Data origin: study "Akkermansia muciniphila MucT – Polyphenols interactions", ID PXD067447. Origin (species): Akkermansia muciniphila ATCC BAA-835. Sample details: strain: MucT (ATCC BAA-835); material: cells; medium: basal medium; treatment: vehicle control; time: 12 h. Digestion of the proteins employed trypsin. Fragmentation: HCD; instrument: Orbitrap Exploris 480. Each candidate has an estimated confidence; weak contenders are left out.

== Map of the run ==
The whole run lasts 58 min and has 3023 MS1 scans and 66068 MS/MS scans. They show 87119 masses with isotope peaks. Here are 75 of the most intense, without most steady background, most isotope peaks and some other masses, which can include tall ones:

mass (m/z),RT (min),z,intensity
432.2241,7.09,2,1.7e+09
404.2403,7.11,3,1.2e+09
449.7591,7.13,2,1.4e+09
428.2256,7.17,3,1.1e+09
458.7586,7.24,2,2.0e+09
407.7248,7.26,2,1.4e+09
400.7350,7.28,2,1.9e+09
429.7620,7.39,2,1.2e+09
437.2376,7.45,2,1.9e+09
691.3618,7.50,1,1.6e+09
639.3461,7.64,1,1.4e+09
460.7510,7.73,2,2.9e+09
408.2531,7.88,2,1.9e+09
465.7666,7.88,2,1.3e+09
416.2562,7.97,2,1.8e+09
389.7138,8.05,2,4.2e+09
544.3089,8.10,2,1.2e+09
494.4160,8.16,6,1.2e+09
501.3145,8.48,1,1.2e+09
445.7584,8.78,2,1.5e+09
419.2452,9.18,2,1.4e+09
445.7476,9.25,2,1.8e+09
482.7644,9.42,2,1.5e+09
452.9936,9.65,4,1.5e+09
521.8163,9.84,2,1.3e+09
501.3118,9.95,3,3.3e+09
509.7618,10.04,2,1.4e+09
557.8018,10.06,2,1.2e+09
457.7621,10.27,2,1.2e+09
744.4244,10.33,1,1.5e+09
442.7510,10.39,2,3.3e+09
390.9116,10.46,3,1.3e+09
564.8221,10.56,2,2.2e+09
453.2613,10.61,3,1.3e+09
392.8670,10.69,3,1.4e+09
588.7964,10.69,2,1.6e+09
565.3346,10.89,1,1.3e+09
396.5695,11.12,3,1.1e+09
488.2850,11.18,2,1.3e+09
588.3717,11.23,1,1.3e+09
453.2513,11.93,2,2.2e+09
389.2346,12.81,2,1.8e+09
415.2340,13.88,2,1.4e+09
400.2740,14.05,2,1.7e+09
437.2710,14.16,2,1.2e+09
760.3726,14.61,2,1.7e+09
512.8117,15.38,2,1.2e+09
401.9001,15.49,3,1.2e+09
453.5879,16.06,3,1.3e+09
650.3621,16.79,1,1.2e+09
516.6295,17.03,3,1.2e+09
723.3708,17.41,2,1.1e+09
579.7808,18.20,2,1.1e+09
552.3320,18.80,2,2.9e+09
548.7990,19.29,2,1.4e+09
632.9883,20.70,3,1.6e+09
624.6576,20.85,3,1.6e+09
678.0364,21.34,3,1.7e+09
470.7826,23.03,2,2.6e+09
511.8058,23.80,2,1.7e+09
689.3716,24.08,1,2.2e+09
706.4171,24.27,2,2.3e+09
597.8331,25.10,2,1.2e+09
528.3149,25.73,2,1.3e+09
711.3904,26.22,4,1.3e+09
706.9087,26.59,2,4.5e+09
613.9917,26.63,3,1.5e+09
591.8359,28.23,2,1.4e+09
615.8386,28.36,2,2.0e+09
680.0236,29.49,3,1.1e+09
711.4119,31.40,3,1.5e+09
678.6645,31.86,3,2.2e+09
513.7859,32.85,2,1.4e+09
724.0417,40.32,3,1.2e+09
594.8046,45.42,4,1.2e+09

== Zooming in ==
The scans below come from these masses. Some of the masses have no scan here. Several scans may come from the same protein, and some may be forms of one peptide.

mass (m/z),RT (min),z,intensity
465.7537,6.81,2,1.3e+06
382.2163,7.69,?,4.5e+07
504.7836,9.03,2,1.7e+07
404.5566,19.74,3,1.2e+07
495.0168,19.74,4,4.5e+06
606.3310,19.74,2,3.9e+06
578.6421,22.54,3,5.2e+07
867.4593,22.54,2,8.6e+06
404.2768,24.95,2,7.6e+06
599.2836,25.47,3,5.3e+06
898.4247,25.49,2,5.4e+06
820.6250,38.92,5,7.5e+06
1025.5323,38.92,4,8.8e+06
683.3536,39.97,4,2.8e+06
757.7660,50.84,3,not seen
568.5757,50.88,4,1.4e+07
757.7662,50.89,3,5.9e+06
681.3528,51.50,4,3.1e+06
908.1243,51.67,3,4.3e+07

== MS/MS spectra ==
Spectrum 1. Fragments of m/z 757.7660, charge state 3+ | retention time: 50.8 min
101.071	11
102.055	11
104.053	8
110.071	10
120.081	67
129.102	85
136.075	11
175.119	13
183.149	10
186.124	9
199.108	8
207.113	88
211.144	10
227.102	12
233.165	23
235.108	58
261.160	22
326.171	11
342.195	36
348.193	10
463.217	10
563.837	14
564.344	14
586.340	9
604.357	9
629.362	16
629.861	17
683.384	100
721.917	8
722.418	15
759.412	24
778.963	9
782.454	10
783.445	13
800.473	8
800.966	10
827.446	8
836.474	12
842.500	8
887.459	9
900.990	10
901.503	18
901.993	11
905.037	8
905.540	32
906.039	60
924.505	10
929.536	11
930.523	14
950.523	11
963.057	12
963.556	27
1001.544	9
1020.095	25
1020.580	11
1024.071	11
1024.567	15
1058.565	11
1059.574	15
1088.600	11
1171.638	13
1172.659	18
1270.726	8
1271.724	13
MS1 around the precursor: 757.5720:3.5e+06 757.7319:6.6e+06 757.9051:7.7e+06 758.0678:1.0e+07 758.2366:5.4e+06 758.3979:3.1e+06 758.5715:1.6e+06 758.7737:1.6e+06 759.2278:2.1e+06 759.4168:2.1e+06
Ions assigned:
102.055 Imm-E
120.081 Imm-F
175.119 y1
207.113 a2
235.108 b2
326.171 internal LDP
342.195 y6^2+
348.193 b3
463.217 b4
586.340 y5
683.384 y6
782.454 y7
905.037 y16^2+
929.536 y8
1058.565 y9
1059.574 y9 13C
1171.638 y10
1270.726 y11
1271.724 y11 13C
Candidates, best first:
#1 SFLDPIVTKVLEFVPGEKPR (0.99)
Source protein: ABC transporter related (Amuc_1027, B2UQW8)

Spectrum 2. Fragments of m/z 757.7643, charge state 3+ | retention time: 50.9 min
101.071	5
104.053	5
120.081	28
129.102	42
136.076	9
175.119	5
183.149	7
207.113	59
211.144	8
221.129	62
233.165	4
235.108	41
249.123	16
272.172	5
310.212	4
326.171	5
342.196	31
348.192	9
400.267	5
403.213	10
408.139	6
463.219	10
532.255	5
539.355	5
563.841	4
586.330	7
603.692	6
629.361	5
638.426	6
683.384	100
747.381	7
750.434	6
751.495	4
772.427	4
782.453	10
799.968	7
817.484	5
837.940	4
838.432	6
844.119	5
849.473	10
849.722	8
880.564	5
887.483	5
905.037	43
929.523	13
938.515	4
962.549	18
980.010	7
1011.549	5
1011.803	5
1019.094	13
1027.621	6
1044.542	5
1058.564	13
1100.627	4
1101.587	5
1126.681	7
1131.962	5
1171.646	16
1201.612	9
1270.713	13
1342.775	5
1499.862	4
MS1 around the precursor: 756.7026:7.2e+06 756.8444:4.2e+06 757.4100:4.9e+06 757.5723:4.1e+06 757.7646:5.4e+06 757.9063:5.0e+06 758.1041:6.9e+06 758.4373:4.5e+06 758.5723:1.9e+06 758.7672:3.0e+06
Same precursor as scan 1 and at about the same time. The peaks in common include scan 1's y6, y6^2+, y7, y8, y9, y10, y11 and y16^2+.
Ions assigned:
120.081 Imm-F
175.119 y1
183.149 internal PI-28
207.113 a2
211.144 internal PI
235.108 b2
272.172 y2
310.212 internal PIV
326.171 internal LDP
342.196 y6^2+
348.192 b3
400.267 y3
463.219 b4
539.355 internal PIVTK
586.330 y5
638.426 internal PIVTKV
683.384 y6
750.434 y13^2+
772.427 b7
782.453 y7
799.968 y14^2+
905.037 y16^2+
929.523 y8
962.549 y17^2+
1019.094 y18^2+
1058.564 y9
1100.627 b10
1171.646 y10
1270.713 y11
1499.862 y13
Candidates, best first:
#1 SFLDPIVTKVLEFVPGEKPR (0.99)
Source protein: ABC transporter related (Amuc_1027, B2UQW8)

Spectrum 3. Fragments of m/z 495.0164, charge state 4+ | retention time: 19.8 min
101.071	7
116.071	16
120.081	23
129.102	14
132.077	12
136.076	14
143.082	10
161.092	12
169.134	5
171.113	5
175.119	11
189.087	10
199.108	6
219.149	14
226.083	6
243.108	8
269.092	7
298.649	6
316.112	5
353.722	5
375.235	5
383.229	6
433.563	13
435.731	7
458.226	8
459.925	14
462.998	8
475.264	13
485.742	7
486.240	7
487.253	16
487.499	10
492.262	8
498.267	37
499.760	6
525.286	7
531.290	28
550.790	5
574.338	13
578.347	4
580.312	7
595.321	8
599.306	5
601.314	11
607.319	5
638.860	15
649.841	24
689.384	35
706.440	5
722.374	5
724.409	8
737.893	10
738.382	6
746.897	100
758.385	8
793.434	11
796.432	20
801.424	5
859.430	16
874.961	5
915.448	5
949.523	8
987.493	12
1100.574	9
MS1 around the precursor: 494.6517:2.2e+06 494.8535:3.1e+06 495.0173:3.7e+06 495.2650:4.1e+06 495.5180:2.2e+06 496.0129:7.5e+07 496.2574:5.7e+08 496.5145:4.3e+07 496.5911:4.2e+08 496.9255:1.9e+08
Ions assigned:
101.071 Imm-Q
136.076 Imm-Y
175.119 y1
298.649 b5^2+
458.226 b8^2+
475.264 y8^2+
578.347 y5-17
724.409 y6
746.897 y13-17^2+
915.448 b8
949.523 y8
Candidates, best first:
#1 SRHSQVGYLPQEGIHIR (0.90)
Source protein: ABC transporter related (Amuc_1027, B2UQW8)

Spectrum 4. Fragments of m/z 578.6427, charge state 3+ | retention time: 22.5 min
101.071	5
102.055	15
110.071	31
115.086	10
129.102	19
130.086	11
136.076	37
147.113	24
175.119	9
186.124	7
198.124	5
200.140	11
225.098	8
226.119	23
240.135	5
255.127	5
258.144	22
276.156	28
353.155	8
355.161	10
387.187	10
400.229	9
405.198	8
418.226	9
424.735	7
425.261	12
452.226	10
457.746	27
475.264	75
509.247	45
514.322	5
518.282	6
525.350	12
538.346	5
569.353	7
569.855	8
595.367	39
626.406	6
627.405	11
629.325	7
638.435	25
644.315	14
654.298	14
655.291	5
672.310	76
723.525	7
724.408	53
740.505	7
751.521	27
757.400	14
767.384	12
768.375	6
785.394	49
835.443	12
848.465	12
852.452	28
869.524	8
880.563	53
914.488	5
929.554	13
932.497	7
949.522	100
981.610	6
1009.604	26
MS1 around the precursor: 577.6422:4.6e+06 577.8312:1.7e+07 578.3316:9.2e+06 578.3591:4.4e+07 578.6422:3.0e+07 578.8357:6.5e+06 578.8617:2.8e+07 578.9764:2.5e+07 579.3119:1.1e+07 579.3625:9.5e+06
Against scan 3, this peptide measures about 243.13 Da lighter. The peaks in common include scan 3's y1, y6, y8 and y8^2+. Moved by the same mass: that scan's b8 to 672.310 (b6 here).
Ions assigned:
101.071 Imm-Q
102.055 Imm-E
110.071 Imm-H
136.076 Imm-Y
175.119 y1
198.124 internal PQ-28
225.098 b2
226.119 internal PQ
255.127 b5^2+
353.155 b3
355.161 internal PQE
418.226 y7-17^2+
425.261 y3
452.226 b4
475.264 y8^2+
509.247 b5
538.346 y4
595.367 y5
644.315 a6
654.298 b6-18
672.310 b6
724.408 y6
757.400 a7
767.384 b7-18
768.375 b7-17
785.394 b7
835.443 y7-17
932.497 y8-17
949.522 y8
Candidates, best first:
#1 HSQVGYLPQEGIHIR (0.99)
Source protein: ABC transporter related (Amuc_1027, B2UQW8)
Likely co-fragmented peptide: ARVVVLLEEK (2+, m/z 578.36): y1 147.113, y2 276.156, y3 405.198, y4 518.282, b5 525.350, b6 638.435, b7 751.521, b8 880.563, b9 1009.604

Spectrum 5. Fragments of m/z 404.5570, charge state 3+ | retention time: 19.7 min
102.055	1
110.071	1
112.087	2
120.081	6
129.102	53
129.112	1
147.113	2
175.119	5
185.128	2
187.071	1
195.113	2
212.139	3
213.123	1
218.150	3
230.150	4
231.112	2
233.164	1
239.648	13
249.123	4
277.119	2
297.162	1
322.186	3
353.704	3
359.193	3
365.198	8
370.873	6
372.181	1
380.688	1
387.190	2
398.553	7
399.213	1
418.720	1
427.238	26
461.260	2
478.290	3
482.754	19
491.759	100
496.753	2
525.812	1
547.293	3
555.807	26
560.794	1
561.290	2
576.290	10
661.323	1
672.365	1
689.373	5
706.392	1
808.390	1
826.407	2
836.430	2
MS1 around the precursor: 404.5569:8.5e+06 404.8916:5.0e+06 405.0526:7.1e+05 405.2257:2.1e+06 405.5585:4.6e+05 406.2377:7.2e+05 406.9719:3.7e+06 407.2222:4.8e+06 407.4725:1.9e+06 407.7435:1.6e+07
Ions assigned:
102.055 Imm-E
112.087 Imm-R-17
120.081 Imm-F
175.119 y1
212.139 b2-18
213.123 b2-17
230.150 b2
239.648 y3^2+
249.123 internal EF-28
277.119 internal EF
297.162 y4^2+
322.186 y2
353.704 y5^2+
359.193 b3
370.873 y8^3+
398.553 prec-18^3+
418.720 y6-17^2+
427.238 y6^2+
461.260 y3-17
478.290 y3
482.754 y7-18^2+
491.759 y7^2+
547.293 y8-17^2+
555.807 y8^2+
576.290 y4-17
689.373 y5-17
Candidates, best first:
#1 TKEFIDRFR (0.99)
Source protein: ABC transporter related (Amuc_1027, B2UQW8)

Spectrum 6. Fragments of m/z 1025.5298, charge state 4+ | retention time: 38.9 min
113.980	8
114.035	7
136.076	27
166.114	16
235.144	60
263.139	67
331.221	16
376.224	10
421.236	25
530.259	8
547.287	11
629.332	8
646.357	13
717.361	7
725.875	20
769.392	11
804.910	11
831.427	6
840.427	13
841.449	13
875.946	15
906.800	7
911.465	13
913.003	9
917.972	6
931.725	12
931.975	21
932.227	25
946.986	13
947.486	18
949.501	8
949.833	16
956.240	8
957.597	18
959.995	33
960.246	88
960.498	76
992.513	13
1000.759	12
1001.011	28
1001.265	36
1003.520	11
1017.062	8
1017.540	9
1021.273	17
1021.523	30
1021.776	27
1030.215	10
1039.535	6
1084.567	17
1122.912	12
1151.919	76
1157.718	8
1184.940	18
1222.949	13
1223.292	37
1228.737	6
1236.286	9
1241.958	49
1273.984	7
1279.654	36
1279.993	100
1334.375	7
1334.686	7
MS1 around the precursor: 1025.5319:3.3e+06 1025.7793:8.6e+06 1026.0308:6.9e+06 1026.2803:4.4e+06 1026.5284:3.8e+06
Ions assigned:
136.076 Imm-Y
166.114 y2^2+
235.144 a2
263.139 b2
331.221 y2
376.224 b3
421.236 y8^2+
530.259 b5-17
547.287 b5
629.332 b6-17
646.357 b6
717.361 y15-17^2+
725.875 y15^2+
769.392 y16^2+
804.910 y17^2+
831.427 y18-18^2+
840.427 y18^2+
875.946 y19^2+
906.800 y28^3+
911.465 y20^2+
931.725 y37^4+
931.975 y37^4+ 13C
932.227 y37^4+ 13C2
946.986 y21^2+
947.486 y21^2+ 13C
949.501 y29^3+
949.833 y29^3+ 13C
959.995 y38^4+
960.246 y38^4+ 13C
960.498 y38^4+ 13C2
992.513 y30^3+
1000.759 y39^4+
1001.011 y39^4+ 13C
1001.265 y39^4+ 13C2
1003.520 y22^2+
1021.273 prec-17^4+
1021.523 prec-17^4+ 13C
1021.776 prec-17^4+ 13C2
1030.215 y31^3+
1084.567 y32^3+
1122.912 y33^3+
1151.919 y34^3+
1184.940 y35^3+
1222.949 y36^3+
1223.292 y36^3+ 13C
1241.958 y37^3+
1279.654 y38^3+
1279.993 y38^3+ 13C
Candidates, best first:
#1 VYLGNVSDYLEKVEREQALAAAAASPPSGAAEPGAGLDRR (0.99)
Source protein: ABC transporter related (Amuc_1027, B2UQW8)

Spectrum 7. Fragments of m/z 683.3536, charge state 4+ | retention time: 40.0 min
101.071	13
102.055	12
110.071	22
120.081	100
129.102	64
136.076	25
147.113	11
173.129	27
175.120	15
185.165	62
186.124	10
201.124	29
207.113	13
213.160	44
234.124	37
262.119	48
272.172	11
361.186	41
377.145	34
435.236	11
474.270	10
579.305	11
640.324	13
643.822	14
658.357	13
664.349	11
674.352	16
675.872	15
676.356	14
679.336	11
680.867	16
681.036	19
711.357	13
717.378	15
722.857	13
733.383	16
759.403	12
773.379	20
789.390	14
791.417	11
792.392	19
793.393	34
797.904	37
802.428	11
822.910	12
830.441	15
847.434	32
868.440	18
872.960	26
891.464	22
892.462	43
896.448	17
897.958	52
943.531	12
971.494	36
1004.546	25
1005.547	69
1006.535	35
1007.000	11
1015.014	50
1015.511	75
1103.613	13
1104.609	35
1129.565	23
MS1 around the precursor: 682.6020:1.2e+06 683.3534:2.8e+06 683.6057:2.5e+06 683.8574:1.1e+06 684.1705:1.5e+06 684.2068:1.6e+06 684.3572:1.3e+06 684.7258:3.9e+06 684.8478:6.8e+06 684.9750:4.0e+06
Ions assigned:
102.055 Imm-E
110.071 Imm-H
120.081 Imm-F
129.102 y1-18
147.113 y1
185.165 a2
186.124 y2-18
213.160 b2
377.145 internal FND
474.270 b4
640.324 y7
675.872 y14^2+
711.357 y8
733.383 y15^2+
789.390 y16-17^2+
797.904 y16^2+
847.434 y17^2+
897.958 y18^2+
971.494 y19^2+
1015.014 y20^2+
1015.511 y20^2+ 13C
Candidates, best first:
#1 VLFNDLSFTVEDGERIALAGHNGAGK (0.90)
Source protein: ABC transporter related (Amuc_1027, B2UQW8)
Likely co-fragmented peptide: NFVLVELDYPR (2+, m/z 682.87): y1 175.120, b2 262.119, y2 272.172, b3 361.186, y3 435.236, y6 792.392, y7 891.464, y8 1004.546, y9 1103.613

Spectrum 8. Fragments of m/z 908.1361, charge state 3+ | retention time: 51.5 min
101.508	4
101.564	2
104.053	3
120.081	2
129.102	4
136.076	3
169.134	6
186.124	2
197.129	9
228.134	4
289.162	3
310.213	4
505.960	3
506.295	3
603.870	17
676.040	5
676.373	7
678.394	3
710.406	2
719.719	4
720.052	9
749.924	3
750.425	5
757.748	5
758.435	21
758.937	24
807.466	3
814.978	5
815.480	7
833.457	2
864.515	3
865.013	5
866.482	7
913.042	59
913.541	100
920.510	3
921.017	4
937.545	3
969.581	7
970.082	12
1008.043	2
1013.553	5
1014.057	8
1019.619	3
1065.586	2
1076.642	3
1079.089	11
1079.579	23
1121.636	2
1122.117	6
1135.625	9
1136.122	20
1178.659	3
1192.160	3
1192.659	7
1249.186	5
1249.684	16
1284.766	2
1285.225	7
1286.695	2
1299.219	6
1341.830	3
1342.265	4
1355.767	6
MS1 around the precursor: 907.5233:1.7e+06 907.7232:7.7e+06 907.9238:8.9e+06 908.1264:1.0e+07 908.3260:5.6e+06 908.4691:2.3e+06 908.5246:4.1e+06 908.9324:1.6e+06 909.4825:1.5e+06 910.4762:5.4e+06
Ions assigned:
136.076 Imm-Y
1008.043 y18^2+
Candidates, best first:
#1 SAAYSEVLNEIGELELVLHAHNSAR (0.60)
Source protein: ABC transporter related (Amuc_1027, B2UQW8), if the peptide is right

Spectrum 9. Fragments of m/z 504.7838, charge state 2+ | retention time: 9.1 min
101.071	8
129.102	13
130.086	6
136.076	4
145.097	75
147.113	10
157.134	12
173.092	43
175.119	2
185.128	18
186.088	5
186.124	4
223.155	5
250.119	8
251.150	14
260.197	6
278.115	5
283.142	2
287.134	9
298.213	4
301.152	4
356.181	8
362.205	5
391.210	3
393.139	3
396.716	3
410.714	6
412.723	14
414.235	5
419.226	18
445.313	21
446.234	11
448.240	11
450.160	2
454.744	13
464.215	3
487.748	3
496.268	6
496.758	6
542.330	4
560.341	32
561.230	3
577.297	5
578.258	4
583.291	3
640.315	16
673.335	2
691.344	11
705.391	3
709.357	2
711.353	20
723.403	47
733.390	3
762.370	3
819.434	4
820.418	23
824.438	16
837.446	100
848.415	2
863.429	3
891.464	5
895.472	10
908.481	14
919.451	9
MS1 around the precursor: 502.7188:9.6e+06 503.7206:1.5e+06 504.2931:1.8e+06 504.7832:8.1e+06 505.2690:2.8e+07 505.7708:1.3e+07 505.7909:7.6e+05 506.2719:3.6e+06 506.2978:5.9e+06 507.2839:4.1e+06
Relative to scan 7, this peptide measures about 1721.83 Da lighter. The peaks in common include scan 7's y1, y7 and y8.
Ions assigned:
129.102 y1-18
130.086 y1-17
147.113 y1
157.134 a2
185.128 b2
186.088 internal GAG
186.124 y2-18
298.213 b3
356.181 y8^2+
412.723 y9^2+
446.234 y5
448.240 y10^2+
496.268 prec-17^2+
583.291 y6
640.315 y7
711.353 y8
824.438 y9
895.472 y10
Candidates, best first:
#1 IALAGHNGAGK (0.99)
Source protein: ABC transporter related (Amuc_1027, B2UQW8)

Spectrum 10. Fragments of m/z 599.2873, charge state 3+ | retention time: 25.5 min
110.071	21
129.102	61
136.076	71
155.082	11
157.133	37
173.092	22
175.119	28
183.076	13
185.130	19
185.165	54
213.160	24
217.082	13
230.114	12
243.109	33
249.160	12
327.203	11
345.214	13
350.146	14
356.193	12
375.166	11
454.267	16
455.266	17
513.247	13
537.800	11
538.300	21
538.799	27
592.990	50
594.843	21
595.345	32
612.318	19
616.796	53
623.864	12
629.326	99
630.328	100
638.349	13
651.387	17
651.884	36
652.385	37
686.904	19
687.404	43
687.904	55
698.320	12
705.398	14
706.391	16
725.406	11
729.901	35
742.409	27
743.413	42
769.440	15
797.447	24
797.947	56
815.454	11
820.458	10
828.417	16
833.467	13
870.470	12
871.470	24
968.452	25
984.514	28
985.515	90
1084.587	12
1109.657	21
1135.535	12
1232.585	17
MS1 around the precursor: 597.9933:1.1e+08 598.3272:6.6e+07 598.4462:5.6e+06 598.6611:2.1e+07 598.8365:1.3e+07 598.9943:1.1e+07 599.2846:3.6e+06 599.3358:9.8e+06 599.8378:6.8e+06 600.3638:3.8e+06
Ions assigned:
110.071 Imm-H
136.076 Imm-Y
157.133 a2
175.119 y1
185.130 b2
513.247 y4
612.318 y5
616.796 y11^2+
698.320 y12^2+
725.406 y6
828.417 y7
1135.535 y10
1232.585 y11
Candidates, best first:
#1 ALSEYPGSYCIVSHNR (0.99)
Source protein: ABC transporter related (Amuc_1027, B2UQW8)
Likely co-fragmented peptide: IVNQLPDELR (2+, m/z 598.84): b2 213.160, b3 327.203, y5 629.326, y6 742.409, y7 870.470, y8 984.514

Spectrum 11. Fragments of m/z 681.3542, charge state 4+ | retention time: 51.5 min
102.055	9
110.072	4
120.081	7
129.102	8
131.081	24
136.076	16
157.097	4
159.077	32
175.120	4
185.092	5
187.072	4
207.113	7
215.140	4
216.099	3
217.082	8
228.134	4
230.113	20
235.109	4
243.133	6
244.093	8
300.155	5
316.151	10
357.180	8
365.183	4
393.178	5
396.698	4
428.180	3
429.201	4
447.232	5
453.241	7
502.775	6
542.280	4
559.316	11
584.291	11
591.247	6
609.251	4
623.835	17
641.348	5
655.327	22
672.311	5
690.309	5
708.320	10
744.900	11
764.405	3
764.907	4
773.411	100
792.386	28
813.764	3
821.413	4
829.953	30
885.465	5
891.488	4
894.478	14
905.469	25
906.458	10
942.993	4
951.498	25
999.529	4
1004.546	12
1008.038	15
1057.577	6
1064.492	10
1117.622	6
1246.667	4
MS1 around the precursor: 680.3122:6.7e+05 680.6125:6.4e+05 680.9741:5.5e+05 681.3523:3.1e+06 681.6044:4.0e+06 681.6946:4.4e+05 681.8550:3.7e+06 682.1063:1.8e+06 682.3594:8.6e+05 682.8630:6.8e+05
Ions assigned:
102.055 Imm-E
110.072 Imm-H
131.081 a2
136.076 Imm-Y
159.077 b2
175.120 y1
187.072 internal GE
207.113 internal AY-28
215.140 internal EI-28
216.099 internal NE-28
217.082 internal SE
228.134 internal LN
230.113 b3
235.109 internal AY
243.133 internal EI
244.093 internal NE
300.155 internal EIG
316.151 internal SEV
357.180 internal LNE
365.183 a4
393.178 b4
396.698 y7^2+
429.201 internal EIGE
447.232 y4
453.241 y8^2+
502.775 y9^2+
559.316 y10^2+
584.291 y5
591.247 b6-18
609.251 b6
623.835 y11^2+
655.327 y6
690.309 b7-18
708.320 b7
744.900 y13^2+
764.405 y14-18^2+
764.907 y14-17^2+
773.411 y14^2+
792.386 y7
821.413 b8
829.953 y15^2+
885.465 y16-18^2+
894.478 y16^2+
905.469 y8
942.993 y17-17^2+
951.498 y17^2+
999.529 y18-17^2+
1004.546 y9
1008.038 y18^2+
1057.577 y19^2+
1064.492 b10
1117.622 y10
1246.667 y11
Candidates, best first:
#1 SAAYSEVLNEIGELELVLHAHNSAR (0.99)
Source protein: ABC transporter related (Amuc_1027, B2UQW8)

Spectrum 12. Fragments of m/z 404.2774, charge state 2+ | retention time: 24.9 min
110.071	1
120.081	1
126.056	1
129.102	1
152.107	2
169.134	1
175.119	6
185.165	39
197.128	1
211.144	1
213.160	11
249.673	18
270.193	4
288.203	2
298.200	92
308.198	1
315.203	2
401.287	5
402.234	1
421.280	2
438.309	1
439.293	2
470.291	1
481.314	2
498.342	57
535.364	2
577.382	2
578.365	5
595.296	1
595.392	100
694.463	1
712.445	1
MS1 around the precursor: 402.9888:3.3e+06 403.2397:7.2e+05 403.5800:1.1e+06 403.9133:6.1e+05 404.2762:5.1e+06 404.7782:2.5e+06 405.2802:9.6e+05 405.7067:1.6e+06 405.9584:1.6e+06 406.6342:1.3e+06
Ions assigned:
110.071 Imm-H
129.102 y1-18
694.463 y6
Candidates, best first:
#1 LAHLLLK (0.30)
Source protein: Glycosyl transferase family 2 (Amuc_2094, B2UPM5), if the peptide is right

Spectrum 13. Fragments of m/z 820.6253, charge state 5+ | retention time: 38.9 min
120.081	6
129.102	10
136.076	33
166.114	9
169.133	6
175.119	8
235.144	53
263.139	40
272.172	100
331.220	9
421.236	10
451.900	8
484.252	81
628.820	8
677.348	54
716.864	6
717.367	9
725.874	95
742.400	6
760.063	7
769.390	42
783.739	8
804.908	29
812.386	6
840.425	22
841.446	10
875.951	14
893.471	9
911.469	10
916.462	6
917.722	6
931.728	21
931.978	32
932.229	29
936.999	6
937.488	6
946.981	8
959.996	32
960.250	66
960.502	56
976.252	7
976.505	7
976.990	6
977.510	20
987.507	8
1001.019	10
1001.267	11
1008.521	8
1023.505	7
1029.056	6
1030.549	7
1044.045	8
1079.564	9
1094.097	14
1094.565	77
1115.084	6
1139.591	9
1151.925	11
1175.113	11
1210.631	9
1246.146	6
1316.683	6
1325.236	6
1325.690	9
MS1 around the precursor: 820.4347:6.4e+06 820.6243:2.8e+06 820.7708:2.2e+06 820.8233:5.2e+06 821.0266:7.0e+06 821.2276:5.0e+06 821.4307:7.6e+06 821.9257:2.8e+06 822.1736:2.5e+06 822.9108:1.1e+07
The same neutral mass as scan 6, in a different charge state and at about the same time. Recurring here: scan 6's y15^2+, y16^2+, y17^2+, y18^2+, y19^2+, y20^2+, y21^2+ and y34^3+.
Ions assigned:
136.076 Imm-Y
166.114 y2^2+
175.119 y1
235.144 a2
263.139 b2
331.220 y2
421.236 y8^2+
451.900 y14^3+
484.252 y15^3+
628.820 y13^2+
677.348 y14^2+
716.864 y15-18^2+
717.367 y15-17^2+
725.874 y15^2+
760.063 b20^3+
769.390 y16^2+
783.739 b21^3+
804.908 y17^2+
840.425 y18^2+
875.951 y19^2+
911.469 y20^2+
946.981 y21^2+
977.510 b28^3+
1094.565 y11-18
1139.591 b20^2+
1151.925 y34^3+
1175.113 b21^2+
1210.631 b22^2+
1246.146 b23^2+
Candidates, best first:
#1 VYLGNVSDYLEKVEREQALAAAAASPPSGAAEPGAGLDRR (0.90)
Source protein: ABC transporter related (Amuc_1027, B2UQW8)

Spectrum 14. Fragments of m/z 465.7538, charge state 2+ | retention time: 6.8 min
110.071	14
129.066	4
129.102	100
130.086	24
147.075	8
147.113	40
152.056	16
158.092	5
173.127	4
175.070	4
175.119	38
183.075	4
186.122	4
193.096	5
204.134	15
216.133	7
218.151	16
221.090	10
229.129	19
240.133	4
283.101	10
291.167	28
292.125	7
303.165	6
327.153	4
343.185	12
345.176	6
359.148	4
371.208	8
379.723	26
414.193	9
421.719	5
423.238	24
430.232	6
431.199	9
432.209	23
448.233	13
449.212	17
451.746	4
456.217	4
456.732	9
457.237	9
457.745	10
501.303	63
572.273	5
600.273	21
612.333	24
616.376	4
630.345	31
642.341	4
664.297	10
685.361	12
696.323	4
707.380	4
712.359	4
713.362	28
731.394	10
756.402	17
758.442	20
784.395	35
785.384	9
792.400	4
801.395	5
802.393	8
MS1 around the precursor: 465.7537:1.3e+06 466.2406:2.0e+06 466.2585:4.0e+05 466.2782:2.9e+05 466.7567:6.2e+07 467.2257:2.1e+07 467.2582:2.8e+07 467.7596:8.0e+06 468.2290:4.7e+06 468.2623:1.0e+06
Ions assigned:
129.102 y1-18
130.086 y1-17
147.113 y1
183.075 b2-17
218.151 y2
292.125 b5-17^2+
421.719 y7-17^2+
430.232 y7^2+
457.237 prec-17^2+
600.273 b5
616.376 y5
685.361 a6
696.323 b6-17
713.362 b6
731.394 y6
756.402 a7
784.395 b7
Candidates, best first:
#1 AQDREIAK (0.99)
Source protein: ABC transporter related (Amuc_1027, B2UQW8)

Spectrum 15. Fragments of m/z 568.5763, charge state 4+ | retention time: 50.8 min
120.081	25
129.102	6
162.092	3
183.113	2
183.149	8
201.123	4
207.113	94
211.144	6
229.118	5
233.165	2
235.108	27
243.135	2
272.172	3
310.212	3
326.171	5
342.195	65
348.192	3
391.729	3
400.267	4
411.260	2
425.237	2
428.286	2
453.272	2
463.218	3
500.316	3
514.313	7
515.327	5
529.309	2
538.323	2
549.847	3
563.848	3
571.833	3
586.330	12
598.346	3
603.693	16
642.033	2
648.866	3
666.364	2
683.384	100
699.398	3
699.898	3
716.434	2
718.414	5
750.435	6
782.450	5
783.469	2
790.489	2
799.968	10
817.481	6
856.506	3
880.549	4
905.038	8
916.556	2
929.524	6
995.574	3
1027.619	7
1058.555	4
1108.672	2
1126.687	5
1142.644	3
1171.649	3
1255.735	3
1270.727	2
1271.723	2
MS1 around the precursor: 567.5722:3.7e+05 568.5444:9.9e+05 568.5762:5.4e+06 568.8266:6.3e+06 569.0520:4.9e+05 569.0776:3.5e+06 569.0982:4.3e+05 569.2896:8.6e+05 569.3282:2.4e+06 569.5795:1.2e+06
The same neutral mass as scan 1, at another charge and at about the same time. Shared peaks include that scan's y6, y6^2+, y7, y8, y9, y10, y11 and y16^2+.
Ions assigned:
120.081 Imm-F
183.113 internal VT-18
183.149 internal PI-28
201.123 internal VT
207.113 a2
211.144 internal PI
229.118 internal LD
235.108 b2
243.135 internal LE
272.172 y2
310.212 internal PIV
326.171 internal LDP
342.195 y6^2+
348.192 b3
391.729 y7^2+
400.267 y3
411.260 internal PIVT
425.237 internal DPIV
428.286 internal VTKV
463.218 b4
529.309 y4
586.330 y5
603.693 y16^3+
642.033 y17^3+
666.364 y6-17
683.384 y6
750.435 y13^2+
782.450 y7
799.968 y14^2+
856.506 y15^2+
905.038 y16^2+
929.524 y8
1058.555 y9
1171.649 y10
1270.727 y11
1271.723 y11 13C
Candidates, best first:
#1 SFLDPIVTKVLEFVPGEKPR (0.99)
Source protein: ABC transporter related (Amuc_1027, B2UQW8)

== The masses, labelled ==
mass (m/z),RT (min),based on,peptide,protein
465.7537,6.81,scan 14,AQDREIAK,ABC transporter related (B2UQW8)
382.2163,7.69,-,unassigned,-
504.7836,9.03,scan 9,IALAGHNGAGK,ABC transporter related (B2UQW8)
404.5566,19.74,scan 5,TKEFIDRFR,ABC transporter related (B2UQW8)
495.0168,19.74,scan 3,SRHSQVGYLPQEGIHIR,ABC transporter related (B2UQW8)
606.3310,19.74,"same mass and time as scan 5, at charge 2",TKEFIDRFR,ABC transporter related (B2UQW8)
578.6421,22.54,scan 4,HSQVGYLPQEGIHIR,ABC transporter related (B2UQW8)
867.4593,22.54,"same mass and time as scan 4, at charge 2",HSQVGYLPQEGIHIR,ABC transporter related (B2UQW8)
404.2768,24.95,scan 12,LAHLLLK (only a guess),"Glycosyl transferase family 2 (B2UPM5), if the peptide is right"
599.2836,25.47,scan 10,ALSEYPGSYCIVSHNR,ABC transporter related (B2UQW8)
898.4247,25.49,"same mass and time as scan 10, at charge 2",ALSEYPGSYCIVSHNR,ABC transporter related (B2UQW8)
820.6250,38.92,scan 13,VYLGNVSDYLEKVEREQALAAAAASPPSGAAEPGAGLDRR,ABC transporter related (B2UQW8)
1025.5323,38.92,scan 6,VYLGNVSDYLEKVEREQALAAAAASPPSGAAEPGAGLDRR,ABC transporter related (B2UQW8)
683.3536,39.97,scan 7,VLFNDLSFTVEDGERIALAGHNGAGK,ABC transporter related (B2UQW8)
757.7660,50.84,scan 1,SFLDPIVTKVLEFVPGEKPR,ABC transporter related (B2UQW8)
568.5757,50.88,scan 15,SFLDPIVTKVLEFVPGEKPR,ABC transporter related (B2UQW8)
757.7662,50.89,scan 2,SFLDPIVTKVLEFVPGEKPR,ABC transporter related (B2UQW8)
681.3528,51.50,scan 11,SAAYSEVLNEIGELELVLHAHNSAR,ABC transporter related (B2UQW8)
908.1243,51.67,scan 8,SAAYSEVLNEIGELELVLHAHNSAR (uncertain),"ABC transporter related (B2UQW8), if the peptide is right"

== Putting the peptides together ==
- Scans 1, 2, 3, 4, 5, 6, 7, 9, 10, 11, 13, 14 and 15: 10 peptides of ABC transporter related (Amuc_1027, B2UQW8). These scans cover residues 16-41, 62-78, 114-138, 265-281 and 486-561 of its 664 residues. Scan 8 may belong here too.